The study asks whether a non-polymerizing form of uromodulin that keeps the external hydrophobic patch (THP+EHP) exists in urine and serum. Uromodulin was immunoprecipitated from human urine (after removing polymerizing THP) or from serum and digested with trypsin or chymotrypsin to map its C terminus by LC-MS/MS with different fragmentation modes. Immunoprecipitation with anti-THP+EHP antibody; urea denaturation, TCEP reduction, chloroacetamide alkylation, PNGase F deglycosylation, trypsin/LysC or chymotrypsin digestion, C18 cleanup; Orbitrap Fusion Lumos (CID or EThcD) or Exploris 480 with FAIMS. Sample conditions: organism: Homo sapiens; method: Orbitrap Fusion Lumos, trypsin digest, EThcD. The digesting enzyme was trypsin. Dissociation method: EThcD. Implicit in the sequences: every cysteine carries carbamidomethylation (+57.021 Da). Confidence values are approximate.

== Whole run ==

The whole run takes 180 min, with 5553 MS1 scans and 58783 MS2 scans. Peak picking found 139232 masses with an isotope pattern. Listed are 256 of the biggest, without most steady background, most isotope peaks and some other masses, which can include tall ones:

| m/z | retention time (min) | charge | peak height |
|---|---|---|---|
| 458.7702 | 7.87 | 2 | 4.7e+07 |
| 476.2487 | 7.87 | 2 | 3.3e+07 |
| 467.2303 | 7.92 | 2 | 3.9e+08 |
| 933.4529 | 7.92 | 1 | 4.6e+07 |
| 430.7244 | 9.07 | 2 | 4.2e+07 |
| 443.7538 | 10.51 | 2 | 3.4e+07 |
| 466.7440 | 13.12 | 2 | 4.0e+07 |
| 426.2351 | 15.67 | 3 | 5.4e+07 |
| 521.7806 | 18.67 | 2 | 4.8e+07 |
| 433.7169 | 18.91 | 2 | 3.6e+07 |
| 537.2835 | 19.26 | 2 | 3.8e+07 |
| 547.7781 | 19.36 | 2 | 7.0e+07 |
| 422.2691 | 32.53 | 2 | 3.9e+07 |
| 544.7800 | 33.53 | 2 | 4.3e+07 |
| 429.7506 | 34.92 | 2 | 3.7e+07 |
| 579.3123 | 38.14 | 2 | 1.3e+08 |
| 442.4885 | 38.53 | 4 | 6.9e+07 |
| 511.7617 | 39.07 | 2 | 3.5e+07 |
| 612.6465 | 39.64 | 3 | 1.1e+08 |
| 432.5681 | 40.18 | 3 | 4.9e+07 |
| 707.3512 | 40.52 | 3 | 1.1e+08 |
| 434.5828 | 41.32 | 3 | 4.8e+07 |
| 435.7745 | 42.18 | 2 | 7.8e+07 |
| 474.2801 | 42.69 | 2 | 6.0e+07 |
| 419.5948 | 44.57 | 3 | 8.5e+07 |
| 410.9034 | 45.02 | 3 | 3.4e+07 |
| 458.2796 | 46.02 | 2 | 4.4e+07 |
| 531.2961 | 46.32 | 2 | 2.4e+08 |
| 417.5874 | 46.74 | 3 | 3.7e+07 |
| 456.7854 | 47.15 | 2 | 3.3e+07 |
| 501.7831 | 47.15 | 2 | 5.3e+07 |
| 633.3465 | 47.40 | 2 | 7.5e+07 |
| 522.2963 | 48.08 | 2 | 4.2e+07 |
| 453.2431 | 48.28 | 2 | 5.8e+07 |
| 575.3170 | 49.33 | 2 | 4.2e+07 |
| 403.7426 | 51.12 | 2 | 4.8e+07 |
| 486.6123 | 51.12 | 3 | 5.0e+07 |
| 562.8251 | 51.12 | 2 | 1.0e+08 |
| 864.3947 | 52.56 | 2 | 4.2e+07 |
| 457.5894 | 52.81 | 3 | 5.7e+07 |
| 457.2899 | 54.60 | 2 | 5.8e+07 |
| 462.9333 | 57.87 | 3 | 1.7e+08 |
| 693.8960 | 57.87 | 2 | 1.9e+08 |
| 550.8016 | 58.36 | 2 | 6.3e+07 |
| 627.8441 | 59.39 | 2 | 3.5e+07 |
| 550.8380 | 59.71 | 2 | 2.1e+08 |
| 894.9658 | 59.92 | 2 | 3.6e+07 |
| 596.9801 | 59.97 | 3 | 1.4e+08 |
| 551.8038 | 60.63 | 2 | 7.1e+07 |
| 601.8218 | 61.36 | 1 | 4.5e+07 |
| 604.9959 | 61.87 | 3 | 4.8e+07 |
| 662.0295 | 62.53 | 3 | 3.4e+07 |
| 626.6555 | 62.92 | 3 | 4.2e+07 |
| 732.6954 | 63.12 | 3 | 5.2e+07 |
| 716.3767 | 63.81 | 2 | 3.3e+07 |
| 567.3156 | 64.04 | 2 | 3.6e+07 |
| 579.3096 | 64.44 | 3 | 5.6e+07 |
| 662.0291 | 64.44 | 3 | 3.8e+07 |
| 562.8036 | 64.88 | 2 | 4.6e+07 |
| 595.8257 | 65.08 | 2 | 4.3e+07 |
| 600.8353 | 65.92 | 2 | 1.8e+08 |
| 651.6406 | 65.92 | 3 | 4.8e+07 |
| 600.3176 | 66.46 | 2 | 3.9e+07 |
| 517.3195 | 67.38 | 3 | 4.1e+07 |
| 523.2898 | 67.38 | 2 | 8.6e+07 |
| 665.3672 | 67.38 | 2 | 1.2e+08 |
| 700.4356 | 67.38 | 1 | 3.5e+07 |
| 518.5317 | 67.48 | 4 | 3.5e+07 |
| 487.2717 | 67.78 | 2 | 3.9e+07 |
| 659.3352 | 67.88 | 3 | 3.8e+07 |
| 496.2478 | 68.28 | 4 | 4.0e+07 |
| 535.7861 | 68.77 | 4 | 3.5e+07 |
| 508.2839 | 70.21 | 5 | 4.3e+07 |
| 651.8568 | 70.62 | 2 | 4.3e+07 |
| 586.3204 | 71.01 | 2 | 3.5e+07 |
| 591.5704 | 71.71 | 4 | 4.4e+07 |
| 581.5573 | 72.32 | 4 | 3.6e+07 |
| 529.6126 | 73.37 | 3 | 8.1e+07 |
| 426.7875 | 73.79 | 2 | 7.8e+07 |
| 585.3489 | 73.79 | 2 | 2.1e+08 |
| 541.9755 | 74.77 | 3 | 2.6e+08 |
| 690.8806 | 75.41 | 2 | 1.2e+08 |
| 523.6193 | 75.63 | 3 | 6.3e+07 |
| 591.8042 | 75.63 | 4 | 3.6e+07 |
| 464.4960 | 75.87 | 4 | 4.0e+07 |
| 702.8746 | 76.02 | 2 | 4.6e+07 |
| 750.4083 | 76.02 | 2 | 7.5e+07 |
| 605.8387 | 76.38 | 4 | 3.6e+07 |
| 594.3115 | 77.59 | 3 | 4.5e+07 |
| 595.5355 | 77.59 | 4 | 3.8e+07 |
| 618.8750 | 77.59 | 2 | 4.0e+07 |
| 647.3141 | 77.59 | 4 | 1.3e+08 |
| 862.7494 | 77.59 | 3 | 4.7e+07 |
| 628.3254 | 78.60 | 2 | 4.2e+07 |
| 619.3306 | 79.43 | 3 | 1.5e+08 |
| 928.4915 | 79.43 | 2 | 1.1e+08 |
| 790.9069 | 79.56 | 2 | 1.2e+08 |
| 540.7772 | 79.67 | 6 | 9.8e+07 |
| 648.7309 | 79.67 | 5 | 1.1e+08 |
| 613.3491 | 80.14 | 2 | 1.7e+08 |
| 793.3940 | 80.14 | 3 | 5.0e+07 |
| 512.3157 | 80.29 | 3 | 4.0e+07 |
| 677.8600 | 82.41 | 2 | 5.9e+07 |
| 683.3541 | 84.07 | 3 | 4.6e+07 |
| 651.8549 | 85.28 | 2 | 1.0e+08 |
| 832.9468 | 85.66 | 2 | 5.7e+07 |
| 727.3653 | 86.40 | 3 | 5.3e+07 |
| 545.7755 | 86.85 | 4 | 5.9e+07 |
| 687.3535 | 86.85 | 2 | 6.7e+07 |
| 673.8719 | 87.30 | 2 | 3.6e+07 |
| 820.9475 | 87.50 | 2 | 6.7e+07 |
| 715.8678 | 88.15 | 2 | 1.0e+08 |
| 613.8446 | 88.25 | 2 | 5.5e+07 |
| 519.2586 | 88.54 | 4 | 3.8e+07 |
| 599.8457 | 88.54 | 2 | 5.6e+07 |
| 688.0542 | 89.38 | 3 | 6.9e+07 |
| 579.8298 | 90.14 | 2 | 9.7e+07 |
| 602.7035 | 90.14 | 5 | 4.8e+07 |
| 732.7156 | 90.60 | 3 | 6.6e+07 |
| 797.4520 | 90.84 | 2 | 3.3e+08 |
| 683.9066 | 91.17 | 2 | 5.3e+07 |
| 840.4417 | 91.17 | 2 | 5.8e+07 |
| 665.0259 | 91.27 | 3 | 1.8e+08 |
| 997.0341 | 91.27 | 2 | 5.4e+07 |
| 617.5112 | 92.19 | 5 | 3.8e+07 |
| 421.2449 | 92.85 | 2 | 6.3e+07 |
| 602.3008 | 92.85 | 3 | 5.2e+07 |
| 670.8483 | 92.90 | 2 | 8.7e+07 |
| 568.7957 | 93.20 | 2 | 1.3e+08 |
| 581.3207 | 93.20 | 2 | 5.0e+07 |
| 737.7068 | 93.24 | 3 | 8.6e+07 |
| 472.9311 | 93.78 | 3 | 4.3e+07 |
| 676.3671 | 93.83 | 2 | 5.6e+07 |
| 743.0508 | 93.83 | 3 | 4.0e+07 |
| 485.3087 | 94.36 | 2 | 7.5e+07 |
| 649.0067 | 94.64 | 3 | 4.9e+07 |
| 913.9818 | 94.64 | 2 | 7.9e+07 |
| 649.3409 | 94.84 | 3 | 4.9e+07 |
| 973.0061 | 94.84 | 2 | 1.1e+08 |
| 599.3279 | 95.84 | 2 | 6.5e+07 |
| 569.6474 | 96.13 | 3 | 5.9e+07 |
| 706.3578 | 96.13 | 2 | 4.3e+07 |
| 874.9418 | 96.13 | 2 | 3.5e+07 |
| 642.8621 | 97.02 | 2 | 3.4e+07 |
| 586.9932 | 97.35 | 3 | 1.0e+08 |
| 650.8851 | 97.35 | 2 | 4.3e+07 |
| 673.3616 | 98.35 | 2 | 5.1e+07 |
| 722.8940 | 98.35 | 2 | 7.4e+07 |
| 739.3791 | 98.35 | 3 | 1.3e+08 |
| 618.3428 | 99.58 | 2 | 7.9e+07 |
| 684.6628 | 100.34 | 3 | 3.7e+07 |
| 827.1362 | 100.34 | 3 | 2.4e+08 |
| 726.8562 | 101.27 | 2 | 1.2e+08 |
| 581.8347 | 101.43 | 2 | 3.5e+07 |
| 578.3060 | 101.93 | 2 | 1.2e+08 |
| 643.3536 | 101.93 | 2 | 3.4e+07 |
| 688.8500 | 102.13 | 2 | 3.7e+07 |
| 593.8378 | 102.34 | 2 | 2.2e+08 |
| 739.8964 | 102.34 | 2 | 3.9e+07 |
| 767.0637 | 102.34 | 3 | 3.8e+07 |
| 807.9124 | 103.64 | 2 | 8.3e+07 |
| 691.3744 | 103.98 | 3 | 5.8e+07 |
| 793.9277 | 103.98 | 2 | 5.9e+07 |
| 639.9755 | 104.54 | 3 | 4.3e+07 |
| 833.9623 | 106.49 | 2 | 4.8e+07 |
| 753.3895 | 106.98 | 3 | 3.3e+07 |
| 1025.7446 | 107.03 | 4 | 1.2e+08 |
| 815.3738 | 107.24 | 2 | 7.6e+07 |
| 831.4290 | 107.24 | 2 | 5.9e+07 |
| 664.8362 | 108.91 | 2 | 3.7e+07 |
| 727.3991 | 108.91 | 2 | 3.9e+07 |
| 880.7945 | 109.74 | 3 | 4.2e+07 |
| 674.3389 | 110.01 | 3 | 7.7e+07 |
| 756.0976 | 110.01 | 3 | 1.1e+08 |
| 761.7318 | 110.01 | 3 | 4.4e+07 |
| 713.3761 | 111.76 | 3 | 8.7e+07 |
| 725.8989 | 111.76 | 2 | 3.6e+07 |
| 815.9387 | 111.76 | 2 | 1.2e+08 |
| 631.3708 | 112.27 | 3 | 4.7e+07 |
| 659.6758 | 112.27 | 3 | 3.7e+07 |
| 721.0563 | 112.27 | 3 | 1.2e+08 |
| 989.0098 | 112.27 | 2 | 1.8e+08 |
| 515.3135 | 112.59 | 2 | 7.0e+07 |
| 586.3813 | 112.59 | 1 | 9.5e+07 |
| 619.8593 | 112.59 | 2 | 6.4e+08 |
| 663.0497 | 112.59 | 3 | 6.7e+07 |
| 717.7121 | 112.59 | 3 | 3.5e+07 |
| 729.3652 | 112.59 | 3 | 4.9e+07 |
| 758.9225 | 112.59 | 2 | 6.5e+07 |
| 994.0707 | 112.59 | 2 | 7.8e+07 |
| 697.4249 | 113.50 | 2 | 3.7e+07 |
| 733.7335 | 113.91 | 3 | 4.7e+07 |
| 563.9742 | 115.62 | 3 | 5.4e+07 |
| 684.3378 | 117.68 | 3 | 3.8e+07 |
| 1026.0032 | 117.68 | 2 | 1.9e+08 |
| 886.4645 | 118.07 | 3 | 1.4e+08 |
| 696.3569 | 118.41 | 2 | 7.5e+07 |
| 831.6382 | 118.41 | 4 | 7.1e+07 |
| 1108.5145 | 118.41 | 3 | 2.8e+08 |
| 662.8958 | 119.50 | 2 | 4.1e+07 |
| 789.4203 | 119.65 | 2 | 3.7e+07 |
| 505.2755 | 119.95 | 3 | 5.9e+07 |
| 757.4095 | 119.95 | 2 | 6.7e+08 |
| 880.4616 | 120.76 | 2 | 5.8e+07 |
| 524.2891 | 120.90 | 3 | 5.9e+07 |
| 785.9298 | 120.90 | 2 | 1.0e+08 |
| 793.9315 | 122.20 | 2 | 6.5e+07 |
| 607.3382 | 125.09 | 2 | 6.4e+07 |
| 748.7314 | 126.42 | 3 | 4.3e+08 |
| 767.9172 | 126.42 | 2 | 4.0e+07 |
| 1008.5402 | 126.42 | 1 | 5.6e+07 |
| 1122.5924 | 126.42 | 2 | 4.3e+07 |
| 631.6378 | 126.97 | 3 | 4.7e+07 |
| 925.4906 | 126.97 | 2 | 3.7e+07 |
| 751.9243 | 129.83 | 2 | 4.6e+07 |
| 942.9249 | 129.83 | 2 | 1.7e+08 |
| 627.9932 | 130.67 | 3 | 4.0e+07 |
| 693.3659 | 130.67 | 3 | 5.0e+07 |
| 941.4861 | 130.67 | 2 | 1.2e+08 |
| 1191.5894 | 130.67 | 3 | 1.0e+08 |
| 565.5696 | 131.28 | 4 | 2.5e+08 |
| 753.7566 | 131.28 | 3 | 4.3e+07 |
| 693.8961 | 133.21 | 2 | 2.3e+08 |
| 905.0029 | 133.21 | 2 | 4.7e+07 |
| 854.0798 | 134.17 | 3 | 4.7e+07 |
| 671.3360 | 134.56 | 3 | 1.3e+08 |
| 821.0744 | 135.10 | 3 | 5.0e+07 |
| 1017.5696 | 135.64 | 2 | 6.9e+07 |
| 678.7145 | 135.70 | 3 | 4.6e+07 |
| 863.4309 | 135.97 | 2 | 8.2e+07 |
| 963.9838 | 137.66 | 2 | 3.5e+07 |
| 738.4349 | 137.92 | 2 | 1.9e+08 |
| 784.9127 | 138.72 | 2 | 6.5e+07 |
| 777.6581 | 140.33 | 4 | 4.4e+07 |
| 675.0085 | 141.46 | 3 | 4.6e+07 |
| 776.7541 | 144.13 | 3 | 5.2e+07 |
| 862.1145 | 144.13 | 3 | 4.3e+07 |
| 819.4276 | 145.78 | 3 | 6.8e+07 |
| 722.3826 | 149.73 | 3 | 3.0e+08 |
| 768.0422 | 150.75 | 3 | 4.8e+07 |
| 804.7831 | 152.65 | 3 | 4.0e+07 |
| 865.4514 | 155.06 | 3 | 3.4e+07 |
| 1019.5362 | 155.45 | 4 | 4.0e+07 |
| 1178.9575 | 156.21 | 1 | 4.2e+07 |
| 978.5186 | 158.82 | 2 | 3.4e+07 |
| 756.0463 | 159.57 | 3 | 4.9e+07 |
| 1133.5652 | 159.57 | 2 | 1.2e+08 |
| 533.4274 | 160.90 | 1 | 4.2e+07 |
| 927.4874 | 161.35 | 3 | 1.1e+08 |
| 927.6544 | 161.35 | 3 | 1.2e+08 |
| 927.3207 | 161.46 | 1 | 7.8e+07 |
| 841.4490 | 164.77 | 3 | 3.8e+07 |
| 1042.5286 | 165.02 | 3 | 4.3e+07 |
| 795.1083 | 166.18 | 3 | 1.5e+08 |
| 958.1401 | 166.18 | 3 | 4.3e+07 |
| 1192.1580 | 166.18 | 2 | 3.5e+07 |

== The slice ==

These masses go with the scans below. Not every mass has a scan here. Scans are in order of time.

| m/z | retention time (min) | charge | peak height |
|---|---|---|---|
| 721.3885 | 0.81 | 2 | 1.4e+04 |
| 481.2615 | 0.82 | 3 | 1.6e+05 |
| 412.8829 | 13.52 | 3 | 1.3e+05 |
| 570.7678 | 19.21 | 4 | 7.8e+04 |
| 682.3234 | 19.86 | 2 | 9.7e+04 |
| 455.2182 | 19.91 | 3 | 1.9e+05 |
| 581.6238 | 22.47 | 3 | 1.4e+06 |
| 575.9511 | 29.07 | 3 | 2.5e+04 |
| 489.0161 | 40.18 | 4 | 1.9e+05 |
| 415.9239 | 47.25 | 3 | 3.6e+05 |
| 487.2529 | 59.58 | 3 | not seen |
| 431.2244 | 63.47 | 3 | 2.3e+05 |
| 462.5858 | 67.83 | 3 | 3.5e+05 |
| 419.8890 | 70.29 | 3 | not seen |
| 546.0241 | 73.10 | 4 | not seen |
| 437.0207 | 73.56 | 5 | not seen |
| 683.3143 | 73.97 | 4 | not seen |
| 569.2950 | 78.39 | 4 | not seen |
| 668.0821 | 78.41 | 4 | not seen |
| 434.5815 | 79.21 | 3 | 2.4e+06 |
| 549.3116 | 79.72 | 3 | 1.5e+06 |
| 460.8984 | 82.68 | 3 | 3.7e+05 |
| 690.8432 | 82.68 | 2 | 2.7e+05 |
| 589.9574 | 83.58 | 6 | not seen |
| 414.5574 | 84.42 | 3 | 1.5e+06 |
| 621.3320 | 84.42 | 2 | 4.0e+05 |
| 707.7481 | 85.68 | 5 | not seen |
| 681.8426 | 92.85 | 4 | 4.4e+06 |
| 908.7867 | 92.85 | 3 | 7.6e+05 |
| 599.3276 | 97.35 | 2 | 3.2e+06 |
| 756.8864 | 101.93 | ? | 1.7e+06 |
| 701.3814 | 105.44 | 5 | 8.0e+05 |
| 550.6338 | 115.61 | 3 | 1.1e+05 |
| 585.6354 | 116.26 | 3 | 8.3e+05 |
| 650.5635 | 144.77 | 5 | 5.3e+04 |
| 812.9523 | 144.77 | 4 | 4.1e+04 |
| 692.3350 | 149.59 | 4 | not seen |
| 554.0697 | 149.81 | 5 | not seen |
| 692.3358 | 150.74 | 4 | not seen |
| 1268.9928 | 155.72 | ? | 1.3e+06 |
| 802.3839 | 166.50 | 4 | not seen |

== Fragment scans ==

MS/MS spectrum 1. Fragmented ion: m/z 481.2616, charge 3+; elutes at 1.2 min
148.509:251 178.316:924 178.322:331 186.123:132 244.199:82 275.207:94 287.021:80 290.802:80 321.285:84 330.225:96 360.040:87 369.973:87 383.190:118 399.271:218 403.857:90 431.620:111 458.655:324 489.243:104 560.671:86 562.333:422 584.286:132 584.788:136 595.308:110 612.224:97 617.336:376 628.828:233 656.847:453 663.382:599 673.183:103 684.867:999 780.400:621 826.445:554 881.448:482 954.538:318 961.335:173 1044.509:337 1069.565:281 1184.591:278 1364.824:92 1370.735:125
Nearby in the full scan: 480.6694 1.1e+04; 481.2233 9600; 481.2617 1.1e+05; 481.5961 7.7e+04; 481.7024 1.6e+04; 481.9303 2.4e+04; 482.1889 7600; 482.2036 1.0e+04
Proposed sequence: GKPVYTYKDDKK
Conf.: confident
Assignments:
ion	m/z
y2	275.207
y10²⁺	628.828
z4	489.243
z5	617.336
z6	780.400
z7	881.448
z8	1044.509
z11²⁺	684.867
b2	186.123
b10²⁺	584.286
c4	399.271
c5	562.333
c6	663.382
c7	826.445
c8	954.538
c9	1069.565
c10	1184.591
c11²⁺	656.847
b10²⁺ M+1	584.788

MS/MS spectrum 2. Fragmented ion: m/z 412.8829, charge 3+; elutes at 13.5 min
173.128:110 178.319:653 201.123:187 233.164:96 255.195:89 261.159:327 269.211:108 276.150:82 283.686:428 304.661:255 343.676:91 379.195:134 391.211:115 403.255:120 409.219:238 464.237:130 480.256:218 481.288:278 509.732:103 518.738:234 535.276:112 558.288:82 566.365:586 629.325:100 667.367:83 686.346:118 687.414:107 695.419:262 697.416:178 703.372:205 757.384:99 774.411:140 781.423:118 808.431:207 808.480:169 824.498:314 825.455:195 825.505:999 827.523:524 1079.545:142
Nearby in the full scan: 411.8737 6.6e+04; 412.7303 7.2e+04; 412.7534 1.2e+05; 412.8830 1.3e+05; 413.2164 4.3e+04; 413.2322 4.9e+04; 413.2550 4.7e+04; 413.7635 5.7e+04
Proposed sequence: AKDTAAAGAAFSR
Conf.: confident
Assignments:
ion	m/z
y3	409.219
y4	480.256
y5²⁺	276.150
y6²⁺	304.661
z4	464.237
z5	535.276
b6	558.288
b7	629.325
b8	686.346
b8²⁺	343.676
b9	757.384
b9²⁺	379.195
c8	703.372
c9	774.411
c12	1079.545
y3-H2O	391.211

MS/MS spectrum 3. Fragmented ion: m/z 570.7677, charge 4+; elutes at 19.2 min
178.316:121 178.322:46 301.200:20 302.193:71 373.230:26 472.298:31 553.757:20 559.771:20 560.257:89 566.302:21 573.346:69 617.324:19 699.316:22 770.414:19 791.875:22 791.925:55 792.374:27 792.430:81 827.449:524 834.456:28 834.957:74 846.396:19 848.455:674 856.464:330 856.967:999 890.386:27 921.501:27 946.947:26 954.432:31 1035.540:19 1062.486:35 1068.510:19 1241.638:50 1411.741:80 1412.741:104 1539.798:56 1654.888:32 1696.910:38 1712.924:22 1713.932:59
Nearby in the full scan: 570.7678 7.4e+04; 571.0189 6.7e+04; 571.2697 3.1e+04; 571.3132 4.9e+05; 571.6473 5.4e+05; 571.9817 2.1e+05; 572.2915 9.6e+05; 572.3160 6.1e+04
Proposed sequence: INEKDNDLTAQHEGEPQGER
Conf.: fairly confident
Assignments:
ion	m/z
z6	699.316
z16²⁺	890.386
z17²⁺	954.432
c5	617.324
c7	846.396
c14²⁺	791.875
c14²⁺ M+1	792.374

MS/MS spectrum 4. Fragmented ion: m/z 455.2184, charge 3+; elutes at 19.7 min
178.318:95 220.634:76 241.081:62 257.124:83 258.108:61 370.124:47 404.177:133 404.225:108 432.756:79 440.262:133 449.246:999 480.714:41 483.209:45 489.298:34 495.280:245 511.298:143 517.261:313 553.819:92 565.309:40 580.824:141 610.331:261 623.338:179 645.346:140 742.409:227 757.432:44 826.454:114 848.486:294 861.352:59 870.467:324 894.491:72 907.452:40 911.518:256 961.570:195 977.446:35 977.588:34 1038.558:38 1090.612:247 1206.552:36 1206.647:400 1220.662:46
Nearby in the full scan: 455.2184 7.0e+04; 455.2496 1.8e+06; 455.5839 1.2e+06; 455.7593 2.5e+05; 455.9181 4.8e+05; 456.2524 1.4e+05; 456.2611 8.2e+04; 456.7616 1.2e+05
Proposed sequence: HYPQGDYVASAR
Conf.: fairly confident
Assignments:
ion	m/z
y4	404.225
b7	861.352
b8²⁺	480.714
c8	977.446
c11	1206.552

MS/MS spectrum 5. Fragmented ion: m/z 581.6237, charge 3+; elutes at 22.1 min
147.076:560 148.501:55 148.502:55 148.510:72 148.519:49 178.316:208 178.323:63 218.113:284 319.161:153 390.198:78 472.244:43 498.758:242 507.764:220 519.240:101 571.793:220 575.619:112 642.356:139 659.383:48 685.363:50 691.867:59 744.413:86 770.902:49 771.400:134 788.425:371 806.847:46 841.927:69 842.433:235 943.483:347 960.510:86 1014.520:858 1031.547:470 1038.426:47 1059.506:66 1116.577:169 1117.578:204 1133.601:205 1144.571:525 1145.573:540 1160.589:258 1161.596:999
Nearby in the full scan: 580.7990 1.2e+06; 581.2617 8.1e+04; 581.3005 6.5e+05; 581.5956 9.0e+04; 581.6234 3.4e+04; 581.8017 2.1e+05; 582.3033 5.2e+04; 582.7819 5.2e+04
Proposed sequence: DSGTNVTAPAQEAEKPK
Conf.: tentative
Assignments:
ion	m/z
y13²⁺	691.867
y15²⁺	770.902
z6	685.363
c11	1059.506
precursor-H2O³⁺	575.619
Likely also present: RVEASVEATAQ [z=2] - y1 147.076, y2 218.113, y3 319.161, y4 390.198, y5 519.240, b6 642.356, b7 771.400, b8 842.433, b9 943.483, b10 1014.520

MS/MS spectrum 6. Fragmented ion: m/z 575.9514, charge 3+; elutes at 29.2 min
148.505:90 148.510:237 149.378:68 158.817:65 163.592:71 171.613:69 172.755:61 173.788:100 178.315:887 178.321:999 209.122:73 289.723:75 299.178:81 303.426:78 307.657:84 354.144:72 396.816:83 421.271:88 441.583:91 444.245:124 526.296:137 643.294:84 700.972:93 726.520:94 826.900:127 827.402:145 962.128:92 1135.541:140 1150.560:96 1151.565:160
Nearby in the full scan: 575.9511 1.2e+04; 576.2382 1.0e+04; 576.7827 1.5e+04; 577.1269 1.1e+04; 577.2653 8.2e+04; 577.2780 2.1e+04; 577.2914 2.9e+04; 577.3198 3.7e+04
Proposed sequence: none found

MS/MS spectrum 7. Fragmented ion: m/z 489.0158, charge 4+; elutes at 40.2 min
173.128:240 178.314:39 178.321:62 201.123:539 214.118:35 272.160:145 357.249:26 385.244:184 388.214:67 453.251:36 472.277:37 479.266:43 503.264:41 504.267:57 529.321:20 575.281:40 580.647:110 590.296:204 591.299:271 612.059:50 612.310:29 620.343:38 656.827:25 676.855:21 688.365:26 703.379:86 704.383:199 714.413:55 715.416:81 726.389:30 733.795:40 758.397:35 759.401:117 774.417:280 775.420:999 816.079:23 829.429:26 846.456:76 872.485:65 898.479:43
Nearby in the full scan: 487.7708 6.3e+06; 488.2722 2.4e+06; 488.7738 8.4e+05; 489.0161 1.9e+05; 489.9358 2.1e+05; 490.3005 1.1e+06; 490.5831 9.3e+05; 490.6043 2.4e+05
Proposed sequence: NVVAGDPSPDGKGTLEIKR
Conf.: tentative
Assignments:
ion	m/z
y17³⁺	580.647
z4	529.321
b2	214.118
c14²⁺	656.827
c18²⁺	898.479

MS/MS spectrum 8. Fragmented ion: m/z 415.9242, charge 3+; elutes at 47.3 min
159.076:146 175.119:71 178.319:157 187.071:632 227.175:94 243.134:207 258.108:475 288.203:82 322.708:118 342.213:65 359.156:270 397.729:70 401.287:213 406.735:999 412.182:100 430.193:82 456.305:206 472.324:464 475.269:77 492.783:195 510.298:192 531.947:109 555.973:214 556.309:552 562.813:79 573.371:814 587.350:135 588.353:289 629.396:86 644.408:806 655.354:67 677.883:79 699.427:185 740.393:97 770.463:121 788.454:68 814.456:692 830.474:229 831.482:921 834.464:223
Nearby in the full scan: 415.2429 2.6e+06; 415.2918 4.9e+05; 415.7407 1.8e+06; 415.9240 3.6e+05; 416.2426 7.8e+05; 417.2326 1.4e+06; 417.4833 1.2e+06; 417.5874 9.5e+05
Proposed sequence: IISGLQVYKPK
Conf.: tentative
Assignments:
ion	m/z
y9²⁺	510.298
b2	227.175
c6	629.396

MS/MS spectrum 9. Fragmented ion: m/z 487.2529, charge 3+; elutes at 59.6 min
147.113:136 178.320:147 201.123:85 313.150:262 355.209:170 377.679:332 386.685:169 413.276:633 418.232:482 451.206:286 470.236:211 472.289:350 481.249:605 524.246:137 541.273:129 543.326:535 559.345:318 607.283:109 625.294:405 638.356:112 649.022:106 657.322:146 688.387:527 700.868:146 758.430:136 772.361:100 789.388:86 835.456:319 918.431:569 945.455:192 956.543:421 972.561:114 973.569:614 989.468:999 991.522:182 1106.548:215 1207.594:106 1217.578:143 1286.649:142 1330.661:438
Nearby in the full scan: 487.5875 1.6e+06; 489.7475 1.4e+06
Proposed sequence: HVTDATFEAEVLK
Conf.: confident
Assignments:
ion	m/z
y1	147.113
y5	559.345
y6	688.387
y7	835.456
y7²⁺	418.232
z4	472.289
z5	543.326
z9	991.522
z10	1106.548
z11	1207.594
b5	524.246
b6	625.294
b6²⁺	313.150
b7	772.361
b7²⁺	386.685
b8²⁺	451.206
b12²⁺	657.322
c3	355.209
c4	470.236
c5	541.273
c7	789.388
c8	918.431
c9	989.468
c11	1217.578
c12	1330.661
b6-H2O	607.283
b7-H2O²⁺	377.679
precursor-H2O³⁺	481.249
internal VT	201.123

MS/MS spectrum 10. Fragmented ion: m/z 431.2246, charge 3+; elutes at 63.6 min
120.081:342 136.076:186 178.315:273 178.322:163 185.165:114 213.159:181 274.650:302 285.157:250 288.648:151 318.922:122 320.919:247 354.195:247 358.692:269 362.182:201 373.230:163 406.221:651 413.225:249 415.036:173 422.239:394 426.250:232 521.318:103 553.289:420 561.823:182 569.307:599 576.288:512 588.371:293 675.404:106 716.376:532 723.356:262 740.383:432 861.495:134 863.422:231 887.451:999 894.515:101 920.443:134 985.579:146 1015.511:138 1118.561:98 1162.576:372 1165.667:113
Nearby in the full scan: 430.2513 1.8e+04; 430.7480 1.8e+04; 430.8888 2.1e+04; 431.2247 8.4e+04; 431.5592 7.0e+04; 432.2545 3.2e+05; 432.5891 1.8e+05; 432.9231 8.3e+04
Proposed sequence: RAQGYFFGAFK
Conf.: confident
Assignments:
ion	m/z
y4	422.239
y5	569.307
y5²⁺	285.157
y6	716.376
y6²⁺	358.692
z4	406.221
z5	553.289
z7	863.422
z8	920.443
b4	413.225
b5	576.288
b5²⁺	288.648
b6	723.356
b6²⁺	362.182
c3	373.230
c6	740.383
c7	887.451
c9	1015.511
c10	1162.576
imm F	120.081
imm Y	136.076

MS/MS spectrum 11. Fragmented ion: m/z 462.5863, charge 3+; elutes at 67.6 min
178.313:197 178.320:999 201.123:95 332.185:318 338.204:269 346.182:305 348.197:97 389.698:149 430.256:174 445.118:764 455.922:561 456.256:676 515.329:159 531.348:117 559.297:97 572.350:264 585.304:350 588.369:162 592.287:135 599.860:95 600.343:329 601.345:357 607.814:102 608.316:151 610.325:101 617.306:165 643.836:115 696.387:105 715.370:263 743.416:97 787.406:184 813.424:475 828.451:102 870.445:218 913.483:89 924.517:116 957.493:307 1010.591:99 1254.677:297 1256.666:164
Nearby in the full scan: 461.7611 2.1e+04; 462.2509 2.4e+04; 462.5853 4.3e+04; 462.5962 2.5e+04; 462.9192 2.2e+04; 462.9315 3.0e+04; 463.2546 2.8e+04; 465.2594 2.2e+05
Proposed sequence: VTRPEDLEWLK
Conf.: confident
Assignments:
ion	m/z
y10²⁺	643.836
z3	430.256
z4	559.297
z6	787.406
z9²⁺	585.304
b2	201.123
c5	600.343
c6	715.370
c7	828.451
c8	957.493
c10	1256.666

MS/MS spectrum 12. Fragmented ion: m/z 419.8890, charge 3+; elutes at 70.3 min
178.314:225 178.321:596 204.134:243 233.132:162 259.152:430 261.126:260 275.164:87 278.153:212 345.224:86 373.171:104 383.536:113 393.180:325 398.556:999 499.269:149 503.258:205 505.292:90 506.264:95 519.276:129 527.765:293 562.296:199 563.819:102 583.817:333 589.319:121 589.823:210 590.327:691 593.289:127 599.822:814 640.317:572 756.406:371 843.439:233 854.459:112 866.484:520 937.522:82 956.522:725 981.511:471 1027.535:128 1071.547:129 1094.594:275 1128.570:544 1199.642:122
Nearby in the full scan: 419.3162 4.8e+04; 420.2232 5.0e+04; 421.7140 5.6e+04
Proposed sequence: M[Oxidation]LDLIHSLDGK
Conf.: confident
Assignments:
ion	m/z
y2	204.134
y5	519.276
y9²⁺	499.269
z5	503.258
z6	640.317
z8	866.484
z9	981.511
z10	1094.594
b2	261.126
b9²⁺	527.765
c2	278.153
c3	393.180
c4	506.264
c6	756.406
c7	843.439
c8	956.522
c9	1071.547
c10	1128.570
a2	233.132
precursor-CH4SO³⁺	398.556
internal SLDG	373.171

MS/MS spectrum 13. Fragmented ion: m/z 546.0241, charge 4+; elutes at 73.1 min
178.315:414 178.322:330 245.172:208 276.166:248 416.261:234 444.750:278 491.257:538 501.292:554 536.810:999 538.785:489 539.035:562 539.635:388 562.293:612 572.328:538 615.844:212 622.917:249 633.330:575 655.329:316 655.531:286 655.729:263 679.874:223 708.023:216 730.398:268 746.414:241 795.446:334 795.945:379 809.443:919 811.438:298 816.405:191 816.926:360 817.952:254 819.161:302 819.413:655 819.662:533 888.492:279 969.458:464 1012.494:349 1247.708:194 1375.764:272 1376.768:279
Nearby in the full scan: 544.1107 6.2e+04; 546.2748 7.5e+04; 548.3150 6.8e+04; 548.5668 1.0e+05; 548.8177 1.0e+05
Proposed sequence: ARELSHVFVDEGFKDFER
Conf.: tentative
Assignments:
ion	m/z
z16²⁺	969.458
c2	245.172
c14²⁺	816.926
c17²⁺	1012.494
b11-H2O²⁺	633.330
Likely also present: RLENLYVLAASQTR [z=3] - y2 276.166, y4 491.257, y5 562.293, y7 746.414, b7 888.492

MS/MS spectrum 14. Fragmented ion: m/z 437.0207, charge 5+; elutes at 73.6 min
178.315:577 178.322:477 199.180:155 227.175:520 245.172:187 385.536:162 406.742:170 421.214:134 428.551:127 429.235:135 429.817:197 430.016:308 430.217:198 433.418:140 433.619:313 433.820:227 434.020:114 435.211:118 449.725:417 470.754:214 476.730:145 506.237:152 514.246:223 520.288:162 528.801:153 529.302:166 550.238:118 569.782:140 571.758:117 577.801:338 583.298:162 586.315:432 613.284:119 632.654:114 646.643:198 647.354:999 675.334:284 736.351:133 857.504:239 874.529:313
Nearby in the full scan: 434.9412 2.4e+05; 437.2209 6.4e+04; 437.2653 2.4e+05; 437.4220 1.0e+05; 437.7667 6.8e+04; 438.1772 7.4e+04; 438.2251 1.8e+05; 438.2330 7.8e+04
Proposed sequence: ARELSHVFVDEGFKDFER
Conf.: confident
Assignments:
ion	m/z
y6²⁺	421.214
y7²⁺	449.725
y8²⁺	514.246
y9²⁺	571.758
z3	435.211
z4	550.238
z8²⁺	506.237
z10²⁺	613.284
z12²⁺	736.351
z16³⁺	646.643
b8²⁺	470.754
b9²⁺	520.288
b10²⁺	577.801
b10³⁺	385.536
b11³⁺	428.551
c2	245.172
c9²⁺	528.801
c10²⁺	586.315
c15³⁺	583.298
c17³⁺	675.334
precursor-H2O⁵⁺	433.418
precursor-NH3⁵⁺	433.619
precursor-NH3⁵⁺ M+1	433.820
precursor-NH3⁵⁺ M+2	434.020
c9²⁺ M+1	529.302

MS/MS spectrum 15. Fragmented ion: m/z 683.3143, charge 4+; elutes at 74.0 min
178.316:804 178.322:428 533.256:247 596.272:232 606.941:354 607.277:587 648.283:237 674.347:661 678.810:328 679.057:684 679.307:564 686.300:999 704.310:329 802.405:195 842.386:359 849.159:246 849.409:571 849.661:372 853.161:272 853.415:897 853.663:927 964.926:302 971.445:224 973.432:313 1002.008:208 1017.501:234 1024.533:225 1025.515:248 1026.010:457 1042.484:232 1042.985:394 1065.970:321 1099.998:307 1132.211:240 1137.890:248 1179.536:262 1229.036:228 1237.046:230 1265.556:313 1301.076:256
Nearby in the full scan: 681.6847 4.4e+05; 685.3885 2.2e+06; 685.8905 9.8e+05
Proposed sequence: ISGEEDRYSHTDLYDFQGNIDGAK
Conf.: confident
Assignments:
ion	m/z
y7	674.347
y8	802.405
y21²⁺	1237.046
y22²⁺	1265.556
z18²⁺	1042.484
z19²⁺	1099.998
z21²⁺	1229.036
b16²⁺	964.926
b17³⁺	686.300
c5	533.256
c6	648.283
c10²⁺	596.272
c12²⁺	704.310
c14²⁺	842.386
c16²⁺	973.432
c18²⁺	1065.970
c20²⁺	1179.536
c23²⁺	1301.076
precursor-H2O⁴⁺	678.810
precursor-NH3⁴⁺	679.057
precursor-NH3⁴⁺ M+1	679.307
z18²⁺ M+1	1042.985

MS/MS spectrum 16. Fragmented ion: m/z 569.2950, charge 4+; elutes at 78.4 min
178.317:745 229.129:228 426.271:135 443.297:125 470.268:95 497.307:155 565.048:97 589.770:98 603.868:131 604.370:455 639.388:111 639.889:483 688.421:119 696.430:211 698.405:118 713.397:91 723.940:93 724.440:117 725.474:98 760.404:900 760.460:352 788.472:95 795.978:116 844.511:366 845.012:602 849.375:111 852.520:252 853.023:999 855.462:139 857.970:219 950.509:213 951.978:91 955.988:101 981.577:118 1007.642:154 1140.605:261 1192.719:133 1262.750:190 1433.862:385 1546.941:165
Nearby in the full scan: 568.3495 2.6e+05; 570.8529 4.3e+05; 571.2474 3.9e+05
Proposed sequence: IKITFGPHAPYTVCDANLEK
Conf.: tentative
Assignments:
ion	m/z
y7	849.375
b13²⁺	713.397
c17²⁺	951.978
c9-H	981.577
precursor-NH3⁴⁺	565.048

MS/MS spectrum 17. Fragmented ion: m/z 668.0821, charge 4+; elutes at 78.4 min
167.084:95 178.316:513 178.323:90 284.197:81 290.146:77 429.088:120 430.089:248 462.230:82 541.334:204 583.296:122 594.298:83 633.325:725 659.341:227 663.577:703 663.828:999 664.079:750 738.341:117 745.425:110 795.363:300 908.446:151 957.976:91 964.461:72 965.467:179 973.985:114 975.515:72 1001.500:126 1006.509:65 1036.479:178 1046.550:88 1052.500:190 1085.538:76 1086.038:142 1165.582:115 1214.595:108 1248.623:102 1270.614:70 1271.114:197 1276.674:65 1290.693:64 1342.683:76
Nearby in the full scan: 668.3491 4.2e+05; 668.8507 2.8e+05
Proposed sequence: EPAPIALLGSGASCDAHHISAPEPSGK
Conf.: tentative
Assignments:
ion	m/z
y26²⁺	1270.614
z10	1006.509
z12	1214.595
b19³⁺	633.325
c19²⁺	957.976
c20²⁺	1001.500
c22²⁺	1085.538
precursor-H2O⁴⁺	663.577
precursor-NH3⁴⁺	663.828
precursor-NH3⁴⁺ M+1	664.079
c22²⁺ M+1	1086.038
y26²⁺ M+1	1271.114
Likely also present: AVISGLGFETADR [z=2] - b3 284.197, y2 290.146, y4 462.230, b6 541.334, y6 738.341, b8 745.425, y7 795.363, y8 908.446, y9 965.467, b10 975.515, b11 1046.550, y10 1052.500, y11 1165.582

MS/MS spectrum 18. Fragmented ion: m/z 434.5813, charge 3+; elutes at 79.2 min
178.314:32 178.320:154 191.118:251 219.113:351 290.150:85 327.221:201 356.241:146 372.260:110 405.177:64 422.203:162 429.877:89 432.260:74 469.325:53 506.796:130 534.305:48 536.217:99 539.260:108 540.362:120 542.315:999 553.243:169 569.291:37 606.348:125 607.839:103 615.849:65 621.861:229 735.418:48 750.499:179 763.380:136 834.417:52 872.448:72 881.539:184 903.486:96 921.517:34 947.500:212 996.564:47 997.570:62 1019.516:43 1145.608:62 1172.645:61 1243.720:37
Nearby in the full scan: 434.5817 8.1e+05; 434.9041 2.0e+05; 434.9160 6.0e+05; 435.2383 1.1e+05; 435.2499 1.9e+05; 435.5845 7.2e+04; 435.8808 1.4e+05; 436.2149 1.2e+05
Proposed sequence: AFADMIPAIKPK
Conf.: confident
Assignments:
ion	m/z
y3	372.260
y6²⁺	327.221
y9²⁺	506.796
y10²⁺	542.315
y11²⁺	615.849
z3	356.241
z4	469.325
z5	540.362
z7	750.499
z8	881.539
z9	996.564
z10²⁺	534.305
z11²⁺	607.839
b2	219.113
b3	290.150
b4	405.177
b5	536.217
c4	422.203
c5	553.243
c7	763.380
c8	834.417
c9	947.500
c11	1172.645
z9+H	997.570
a2	191.118

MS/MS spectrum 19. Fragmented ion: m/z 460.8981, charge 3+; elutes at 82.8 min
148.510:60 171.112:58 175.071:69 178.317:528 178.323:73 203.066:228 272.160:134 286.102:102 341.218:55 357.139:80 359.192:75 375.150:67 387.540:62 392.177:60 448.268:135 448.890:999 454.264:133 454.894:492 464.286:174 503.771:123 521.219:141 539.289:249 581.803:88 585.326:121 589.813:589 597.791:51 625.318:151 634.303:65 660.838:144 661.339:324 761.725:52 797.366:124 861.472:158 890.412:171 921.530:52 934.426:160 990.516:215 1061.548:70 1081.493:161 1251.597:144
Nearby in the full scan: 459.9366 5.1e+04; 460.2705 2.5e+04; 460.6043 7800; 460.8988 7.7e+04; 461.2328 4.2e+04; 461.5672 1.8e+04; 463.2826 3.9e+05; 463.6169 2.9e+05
Proposed sequence: DSTAELYHFIGK
Conf.: confident
Assignments:
ion	m/z
y4	464.286
y8²⁺	503.771
y9²⁺	539.289
y10²⁺	589.813
z4	448.268
z5	585.326
z7	861.472
z8	990.516
z9	1061.548
z10²⁺	581.803
z11²⁺	625.318
b2	203.066
b4	375.150
c4	392.177
c5	521.219
c6	634.303
c7	797.366
c8	934.426
c9	1081.493
c10²⁺	597.791
c11	1251.597
b3-H2O	286.102
b4-H2O	357.139
a2	175.071
precursor-H2O³⁺	454.894
internal IG	171.112

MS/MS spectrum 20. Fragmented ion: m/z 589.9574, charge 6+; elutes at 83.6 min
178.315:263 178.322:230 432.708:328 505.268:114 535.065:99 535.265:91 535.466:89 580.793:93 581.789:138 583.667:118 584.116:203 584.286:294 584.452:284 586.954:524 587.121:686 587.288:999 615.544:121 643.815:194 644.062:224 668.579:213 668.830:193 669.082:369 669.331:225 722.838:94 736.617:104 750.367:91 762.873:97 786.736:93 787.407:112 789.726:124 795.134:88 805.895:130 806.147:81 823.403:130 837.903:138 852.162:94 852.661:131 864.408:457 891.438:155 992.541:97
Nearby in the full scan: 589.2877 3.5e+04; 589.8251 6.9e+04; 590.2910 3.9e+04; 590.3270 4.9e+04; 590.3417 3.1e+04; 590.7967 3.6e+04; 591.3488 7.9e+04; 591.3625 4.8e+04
Proposed sequence: ETLEYHHDKHHNTYVVNLNNLVPGTEFEGK
Conf.: tentative
Assignments:
ion	m/z
y8	864.408
y8²⁺	432.708
c11²⁺	722.838
y11-NH3²⁺	587.288
y12-H2O²⁺	643.815
precursor-H2O⁶⁺	586.954
precursor-NH3⁶⁺	587.121

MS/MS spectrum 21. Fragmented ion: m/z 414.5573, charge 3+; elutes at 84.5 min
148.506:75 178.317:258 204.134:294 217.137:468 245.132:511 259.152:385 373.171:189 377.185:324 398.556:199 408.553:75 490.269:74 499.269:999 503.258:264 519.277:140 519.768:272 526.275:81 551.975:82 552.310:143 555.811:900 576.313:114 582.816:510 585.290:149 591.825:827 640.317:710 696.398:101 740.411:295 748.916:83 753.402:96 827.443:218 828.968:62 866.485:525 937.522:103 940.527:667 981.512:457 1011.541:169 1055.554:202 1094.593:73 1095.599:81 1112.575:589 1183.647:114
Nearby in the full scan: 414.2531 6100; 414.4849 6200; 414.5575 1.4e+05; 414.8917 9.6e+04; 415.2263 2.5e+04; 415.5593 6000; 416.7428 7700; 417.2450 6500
Relative to scan 12, the neutral mass is about 16.00 Da lighter. The peaks in common include that scan's y2, y5, y9²⁺, z5, z6, z8, z9 and z10. Moved by the same mass, divided by the ion's charge: scan 12's b2 to 245.132, b9²⁺ to 519.768, c3 to 377.185, c4 to 490.269, c6 to 740.411.
Proposed sequence: MLDLIHSLDGK
Conf.: confident
Assignments:
ion	m/z
y2	204.134
y5	519.277
y9²⁺	499.269
y10²⁺	555.811
z5	503.258
z6	640.317
z7	753.402
z8	866.485
z9	981.512
z10	1094.593
b2	245.132
b9²⁺	519.768
c3	377.185
c4	490.269
c6	740.411
c7	827.443
c8	940.527
c9	1055.554
c10	1112.575
z10+H	1095.599
a2	217.137
precursor-H2O³⁺	408.553
internal SLDG	373.171

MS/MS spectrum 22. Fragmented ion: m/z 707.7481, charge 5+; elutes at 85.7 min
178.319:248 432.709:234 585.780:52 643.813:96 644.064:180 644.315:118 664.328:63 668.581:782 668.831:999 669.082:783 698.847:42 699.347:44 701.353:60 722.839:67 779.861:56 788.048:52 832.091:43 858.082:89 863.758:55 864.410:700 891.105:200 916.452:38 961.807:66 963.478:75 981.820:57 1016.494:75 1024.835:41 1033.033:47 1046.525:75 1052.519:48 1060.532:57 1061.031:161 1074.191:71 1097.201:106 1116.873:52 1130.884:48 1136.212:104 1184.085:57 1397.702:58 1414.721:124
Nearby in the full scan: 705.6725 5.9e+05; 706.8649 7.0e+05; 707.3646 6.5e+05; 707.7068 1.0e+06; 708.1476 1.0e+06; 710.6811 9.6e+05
Proposed sequence: ETLEYHHDKHHNTYVVNLNNLVPGTEFEGK
Conf.: fairly confident
Assignments:
ion	m/z
y8	864.410
y8²⁺	432.709
y9	963.478
z13²⁺	701.353
z19²⁺	1046.525
z22³⁺	832.091
z25³⁺	961.807
b21³⁺	858.082
b22³⁺	891.105
c9²⁺	585.780
c11²⁺	722.839
c12²⁺	779.861
c19³⁺	788.048
c21³⁺	863.758
c25³⁺	981.820
c26³⁺	1024.835
c28³⁺	1116.873
y12-NH3²⁺	644.315

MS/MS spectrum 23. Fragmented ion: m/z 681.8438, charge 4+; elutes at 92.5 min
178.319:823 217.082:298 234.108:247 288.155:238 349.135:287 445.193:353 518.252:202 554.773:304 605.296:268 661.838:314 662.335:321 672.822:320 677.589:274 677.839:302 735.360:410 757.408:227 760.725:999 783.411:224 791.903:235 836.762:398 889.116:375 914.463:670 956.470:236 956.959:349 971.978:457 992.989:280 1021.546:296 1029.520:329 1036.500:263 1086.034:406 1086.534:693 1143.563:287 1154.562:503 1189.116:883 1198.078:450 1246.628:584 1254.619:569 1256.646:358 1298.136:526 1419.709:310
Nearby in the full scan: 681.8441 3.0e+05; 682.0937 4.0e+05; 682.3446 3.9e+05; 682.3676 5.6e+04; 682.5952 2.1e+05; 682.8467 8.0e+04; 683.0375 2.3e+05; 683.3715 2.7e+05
Proposed sequence: TDDLPVVGSQNLYLTGHDEVHSLSK
Conf.: confident
Assignments:
ion	m/z
y8	914.463
y10²⁺	554.773
y11²⁺	605.296
y12²⁺	661.838
y18²⁺	992.989
y18³⁺	662.335
y21³⁺	760.725
y23³⁺	836.762
z7	783.411
z9²⁺	518.252
z13²⁺	735.360
z14²⁺	791.903
z17²⁺	956.470
z22²⁺	1189.116
z23²⁺	1246.628
b2	217.082
b4	445.193
c2	234.108
c3	349.135
c7	757.408
c10	1029.520
c11	1143.563
c12	1256.646
c13	1419.709
c18²⁺	971.978
c19²⁺	1036.500
c20²⁺	1086.034
c21²⁺	1154.562
c22²⁺	1198.078
c24²⁺	1298.136
precursor-NH3⁴⁺	677.589
internal SLS	288.155
precursor-NH3⁴⁺ M+1	677.839
c20²⁺ M+1	1086.534

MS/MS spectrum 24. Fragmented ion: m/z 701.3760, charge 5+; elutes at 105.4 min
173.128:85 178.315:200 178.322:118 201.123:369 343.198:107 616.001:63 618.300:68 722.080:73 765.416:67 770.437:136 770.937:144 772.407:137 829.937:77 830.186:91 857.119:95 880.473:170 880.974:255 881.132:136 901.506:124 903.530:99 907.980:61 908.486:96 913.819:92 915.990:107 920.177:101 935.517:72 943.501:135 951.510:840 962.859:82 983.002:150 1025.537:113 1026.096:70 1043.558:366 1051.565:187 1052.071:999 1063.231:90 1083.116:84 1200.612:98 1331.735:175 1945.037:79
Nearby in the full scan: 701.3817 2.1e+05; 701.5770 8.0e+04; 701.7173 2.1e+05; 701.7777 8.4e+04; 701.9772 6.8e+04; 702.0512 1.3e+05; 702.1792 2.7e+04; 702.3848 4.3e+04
Proposed sequence: IGEIAYTVALTRPHVAIINNAGTAHVGEFGGPEK
Conf.: tentative
Assignments:
ion	m/z
z6	618.300
z20²⁺	983.002
z25³⁺	857.119
z27³⁺	913.819
z30³⁺	1025.537
z31³⁺	1063.231
c7	765.416
c9	935.517
c14²⁺	770.437
c20³⁺	722.080
c28³⁺	962.859
c14²⁺ M+1	770.937

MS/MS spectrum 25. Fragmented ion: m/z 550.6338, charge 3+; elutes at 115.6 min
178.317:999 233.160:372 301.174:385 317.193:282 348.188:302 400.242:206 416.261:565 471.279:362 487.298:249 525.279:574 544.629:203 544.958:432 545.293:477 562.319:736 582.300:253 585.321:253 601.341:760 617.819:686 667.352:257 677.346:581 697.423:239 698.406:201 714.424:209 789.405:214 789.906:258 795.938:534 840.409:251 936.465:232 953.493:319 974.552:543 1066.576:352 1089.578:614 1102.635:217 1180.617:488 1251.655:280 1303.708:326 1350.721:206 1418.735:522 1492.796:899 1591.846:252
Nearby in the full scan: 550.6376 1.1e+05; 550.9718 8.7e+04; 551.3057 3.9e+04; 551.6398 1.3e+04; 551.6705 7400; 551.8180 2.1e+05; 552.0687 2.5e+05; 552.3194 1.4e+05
Proposed sequence: SKDLTDYLLNAVAAR
Conf.: confident
Assignments:
ion	m/z
y3	317.193
y4	416.261
y5	487.298
y6	601.341
y7	714.424
z3	301.174
z4	400.242
z5	471.279
z6	585.321
z7	698.406
z9	974.552
z10	1089.578
z12	1303.708
z13	1418.735
b5	545.293
b8	936.465
b9²⁺	525.279
b10²⁺	582.300
b11²⁺	617.819
b12²⁺	667.352
c2	233.160
c3	348.188
c5	562.319
c6	677.346
c7	840.409
c8	953.493
c9	1066.576
c10	1180.617
c11	1251.655
c12	1350.721
c14	1492.796
precursor-H2O³⁺	544.629
precursor-NH3³⁺	544.958

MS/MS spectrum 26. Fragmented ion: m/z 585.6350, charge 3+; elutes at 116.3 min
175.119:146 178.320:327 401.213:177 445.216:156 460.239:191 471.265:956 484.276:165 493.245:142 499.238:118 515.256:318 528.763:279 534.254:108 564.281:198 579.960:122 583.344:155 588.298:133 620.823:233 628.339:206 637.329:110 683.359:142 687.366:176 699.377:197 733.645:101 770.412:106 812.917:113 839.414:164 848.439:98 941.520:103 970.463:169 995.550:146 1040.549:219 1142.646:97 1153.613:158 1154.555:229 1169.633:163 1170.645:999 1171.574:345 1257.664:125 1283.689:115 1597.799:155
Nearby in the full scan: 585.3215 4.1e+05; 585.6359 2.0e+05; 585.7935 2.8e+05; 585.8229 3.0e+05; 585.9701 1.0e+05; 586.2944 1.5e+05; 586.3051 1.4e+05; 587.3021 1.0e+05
Proposed sequence: NDELTVAEIAALNPER
Conf.: confident
Assignments:
ion	m/z
y1	175.119
y3	401.213
y4	515.256
y5	628.339
y6	699.377
y7	770.412
y12	1283.689
z4	499.238
z6	683.359
z15²⁺	812.917
c12	1257.664
c15	1597.799
precursor-NH3³⁺	579.960

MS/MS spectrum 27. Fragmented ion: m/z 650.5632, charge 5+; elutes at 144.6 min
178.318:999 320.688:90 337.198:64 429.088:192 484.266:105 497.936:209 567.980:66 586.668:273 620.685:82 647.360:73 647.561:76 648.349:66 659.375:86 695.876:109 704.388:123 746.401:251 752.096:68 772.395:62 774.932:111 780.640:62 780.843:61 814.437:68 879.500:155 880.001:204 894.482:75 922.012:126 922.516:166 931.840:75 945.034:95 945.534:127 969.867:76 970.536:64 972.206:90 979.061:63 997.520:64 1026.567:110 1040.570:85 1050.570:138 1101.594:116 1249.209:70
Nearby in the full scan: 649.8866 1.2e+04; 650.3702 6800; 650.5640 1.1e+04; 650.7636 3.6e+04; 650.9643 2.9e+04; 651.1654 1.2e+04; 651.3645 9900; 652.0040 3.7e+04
Proposed sequence: RYFRDEISPIITPIGLDPTHPFPLLVNK
Conf.: fairly confident
Assignments:
ion	m/z
y16²⁺	879.500
y16³⁺	586.668
z17²⁺	922.012
b11²⁺	695.876
b12²⁺	746.401
b12³⁺	497.936
b14³⁺	567.980
c2	337.198
c3	484.266
c4²⁺	320.688
c7	997.520
c11²⁺	704.388
c16²⁺	945.034
c19²⁺	1101.594
c24³⁺	931.840
c27³⁺	1040.570
y16²⁺ M+1	880.001
z17²⁺ M+1	922.516
c16²⁺ M+1	945.534

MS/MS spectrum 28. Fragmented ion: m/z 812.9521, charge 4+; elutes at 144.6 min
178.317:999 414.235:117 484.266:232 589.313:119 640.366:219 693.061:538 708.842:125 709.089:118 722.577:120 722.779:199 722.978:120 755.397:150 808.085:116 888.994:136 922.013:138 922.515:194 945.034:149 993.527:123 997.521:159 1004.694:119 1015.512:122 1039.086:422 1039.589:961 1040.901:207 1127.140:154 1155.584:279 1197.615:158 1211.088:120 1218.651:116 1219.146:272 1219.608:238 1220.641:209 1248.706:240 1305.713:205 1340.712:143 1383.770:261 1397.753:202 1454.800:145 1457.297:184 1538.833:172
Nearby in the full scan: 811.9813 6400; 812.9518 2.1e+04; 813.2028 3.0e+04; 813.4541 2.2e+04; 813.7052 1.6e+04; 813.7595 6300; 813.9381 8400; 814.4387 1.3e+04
The same neutral mass as scan 27, in a different charge state and at about the same time. Shared peaks include scan 27's c3, c7, c16²⁺ and z17²⁺.
Proposed sequence: RYFRDEISPIITPIGLDPTHPFPLLVNK
Conf.: fairly confident
Assignments:
ion	m/z
z17²⁺	922.013
z21²⁺	1127.140
z24²⁺	1305.713
z25²⁺	1383.770
z26²⁺	1457.297
z27²⁺	1538.833
c3	484.266
c4	640.366
c5	755.397
c7	997.521
c16²⁺	945.034
c21²⁺	1218.651
c23²⁺	1340.712
z17²⁺ M+1	922.515
c21²⁺ M+1	1219.146

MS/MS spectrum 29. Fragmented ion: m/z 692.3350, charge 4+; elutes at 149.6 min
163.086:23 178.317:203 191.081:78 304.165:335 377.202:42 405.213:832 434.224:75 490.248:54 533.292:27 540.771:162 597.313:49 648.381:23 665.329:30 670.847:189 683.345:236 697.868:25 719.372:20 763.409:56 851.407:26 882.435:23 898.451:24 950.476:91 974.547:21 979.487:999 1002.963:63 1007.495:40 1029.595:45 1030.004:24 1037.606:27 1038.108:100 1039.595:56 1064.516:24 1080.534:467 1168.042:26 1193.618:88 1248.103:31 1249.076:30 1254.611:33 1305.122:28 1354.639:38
Proposed sequence: RPYTLDYIEHIFTEFDELHGDR
Conf.: fairly confident
Assignments:
ion	m/z
y5	597.313
z16²⁺	1002.963
z20²⁺	1249.076
c5	648.381
c6	763.409
c14²⁺	898.451
c21²⁺	1305.122

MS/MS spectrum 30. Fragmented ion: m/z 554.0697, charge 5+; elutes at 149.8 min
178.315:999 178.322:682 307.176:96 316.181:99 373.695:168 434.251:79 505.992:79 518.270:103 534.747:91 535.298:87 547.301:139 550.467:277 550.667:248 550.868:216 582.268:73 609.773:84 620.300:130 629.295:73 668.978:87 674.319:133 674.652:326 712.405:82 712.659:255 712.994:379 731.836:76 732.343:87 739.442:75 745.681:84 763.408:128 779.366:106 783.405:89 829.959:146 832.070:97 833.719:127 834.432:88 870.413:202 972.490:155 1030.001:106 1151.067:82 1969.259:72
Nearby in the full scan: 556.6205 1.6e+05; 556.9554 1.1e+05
Proposed sequence: RPYTLDYIEHIFTEFDELHGDR
Conf.: fairly confident
Assignments:
ion	m/z
y10²⁺	609.773
y14³⁺	582.268
y16³⁺	674.319
y17³⁺	712.659
z12²⁺	731.836
z16³⁺	668.978
b4	518.270
b5²⁺	316.181
b6²⁺	373.695
c3	434.251
c4	535.298
c6	763.408
c12²⁺	783.405
c20³⁺	832.070
c21³⁺	870.413
b5-H2O²⁺	307.176
precursor-H2O⁵⁺	550.467
precursor-NH3⁵⁺	550.667
precursor-NH3⁵⁺ M+1	550.868
y17³⁺ M+1	712.994
z12²⁺ M+1	732.343

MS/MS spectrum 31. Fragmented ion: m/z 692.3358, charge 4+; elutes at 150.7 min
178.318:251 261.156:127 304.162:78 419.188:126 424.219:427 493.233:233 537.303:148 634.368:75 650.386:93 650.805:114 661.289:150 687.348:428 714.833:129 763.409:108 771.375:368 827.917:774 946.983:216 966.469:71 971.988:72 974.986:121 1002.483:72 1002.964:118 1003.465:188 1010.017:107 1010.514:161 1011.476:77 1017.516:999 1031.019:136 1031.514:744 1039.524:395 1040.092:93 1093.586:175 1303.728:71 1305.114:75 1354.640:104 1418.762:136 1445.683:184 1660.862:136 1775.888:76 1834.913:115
Same precursor as scan 29. Shared peaks include scan 29's c6, c21²⁺ and z16²⁺.
Proposed sequence: RPYTLDYIEHIFTEFDELHGDR
Conf.: tentative
Assignments:
ion	m/z
z16²⁺	1002.964
c6	763.409
c15²⁺	971.988
c21²⁺	1305.114
z16²⁺ M+1	1003.465

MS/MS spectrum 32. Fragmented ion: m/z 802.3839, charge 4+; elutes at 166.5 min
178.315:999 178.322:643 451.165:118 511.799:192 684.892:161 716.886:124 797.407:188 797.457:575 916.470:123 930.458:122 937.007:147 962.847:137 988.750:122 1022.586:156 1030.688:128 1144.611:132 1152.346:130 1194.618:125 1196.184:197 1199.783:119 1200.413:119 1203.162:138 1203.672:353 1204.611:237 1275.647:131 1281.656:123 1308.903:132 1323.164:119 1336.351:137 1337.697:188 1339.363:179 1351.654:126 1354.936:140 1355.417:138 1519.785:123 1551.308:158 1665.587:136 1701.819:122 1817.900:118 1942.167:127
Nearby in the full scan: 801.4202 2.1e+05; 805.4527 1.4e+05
Proposed sequence: none found

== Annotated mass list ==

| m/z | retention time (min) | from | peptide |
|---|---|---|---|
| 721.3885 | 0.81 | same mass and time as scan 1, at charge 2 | GKPVYTYKDDKK |
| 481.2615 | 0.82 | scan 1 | GKPVYTYKDDKK |
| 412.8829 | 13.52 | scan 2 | AKDTAAAGAAFSR |
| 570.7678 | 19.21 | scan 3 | INEKDNDLTAQHEGEPQGER |
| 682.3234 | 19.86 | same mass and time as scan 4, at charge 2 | HYPQGDYVASAR |
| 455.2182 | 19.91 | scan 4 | HYPQGDYVASAR |
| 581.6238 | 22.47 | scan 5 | DSGTNVTAPAQEAEKPK (uncertain) |
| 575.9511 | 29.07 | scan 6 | unknown |
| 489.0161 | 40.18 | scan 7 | NVVAGDPSPDGKGTLEIKR (uncertain) |
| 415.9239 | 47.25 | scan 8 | IISGLQVYKPK (uncertain) |
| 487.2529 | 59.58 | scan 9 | HVTDATFEAEVLK |
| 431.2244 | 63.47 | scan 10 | RAQGYFFGAFK |
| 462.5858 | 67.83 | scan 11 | VTRPEDLEWLK |
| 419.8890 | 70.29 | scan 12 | M[Oxidation]LDLIHSLDGK |
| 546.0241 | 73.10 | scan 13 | ARELSHVFVDEGFKDFER (uncertain) |
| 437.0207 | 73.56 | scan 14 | ARELSHVFVDEGFKDFER |
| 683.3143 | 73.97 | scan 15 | ISGEEDRYSHTDLYDFQGNIDGAK |
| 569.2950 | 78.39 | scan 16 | IKITFGPHAPYTVCDANLEK (uncertain) |
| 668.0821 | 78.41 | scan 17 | EPAPIALLGSGASCDAHHISAPEPSGK (uncertain) |
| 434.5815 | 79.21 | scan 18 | AFADMIPAIKPK |
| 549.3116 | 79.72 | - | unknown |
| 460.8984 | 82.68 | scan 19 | DSTAELYHFIGK |
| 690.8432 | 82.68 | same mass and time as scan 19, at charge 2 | DSTAELYHFIGK |
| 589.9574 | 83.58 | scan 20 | ETLEYHHDKHHNTYVVNLNNLVPGTEFEGK (uncertain) |
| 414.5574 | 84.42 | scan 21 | MLDLIHSLDGK |
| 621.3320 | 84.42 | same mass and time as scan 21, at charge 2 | MLDLIHSLDGK |
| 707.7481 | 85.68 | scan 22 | ETLEYHHDKHHNTYVVNLNNLVPGTEFEGK |
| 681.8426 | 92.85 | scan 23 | TDDLPVVGSQNLYLTGHDEVHSLSK |
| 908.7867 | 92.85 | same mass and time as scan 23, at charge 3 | TDDLPVVGSQNLYLTGHDEVHSLSK |
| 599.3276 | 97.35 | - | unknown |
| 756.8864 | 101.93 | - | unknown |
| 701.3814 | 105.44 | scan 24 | IGEIAYTVALTRPHVAIINNAGTAHVGEFGGPEK (uncertain) |
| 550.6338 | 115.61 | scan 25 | SKDLTDYLLNAVAAR |
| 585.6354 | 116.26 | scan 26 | NDELTVAEIAALNPER |
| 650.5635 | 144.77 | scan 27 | RYFRDEISPIITPIGLDPTHPFPLLVNK |
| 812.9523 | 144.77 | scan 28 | RYFRDEISPIITPIGLDPTHPFPLLVNK |
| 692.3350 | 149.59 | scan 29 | RPYTLDYIEHIFTEFDELHGDR |
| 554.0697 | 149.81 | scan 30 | RPYTLDYIEHIFTEFDELHGDR |
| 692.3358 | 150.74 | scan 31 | RPYTLDYIEHIFTEFDELHGDR (uncertain) |
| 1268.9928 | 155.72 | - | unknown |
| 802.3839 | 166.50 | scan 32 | unknown |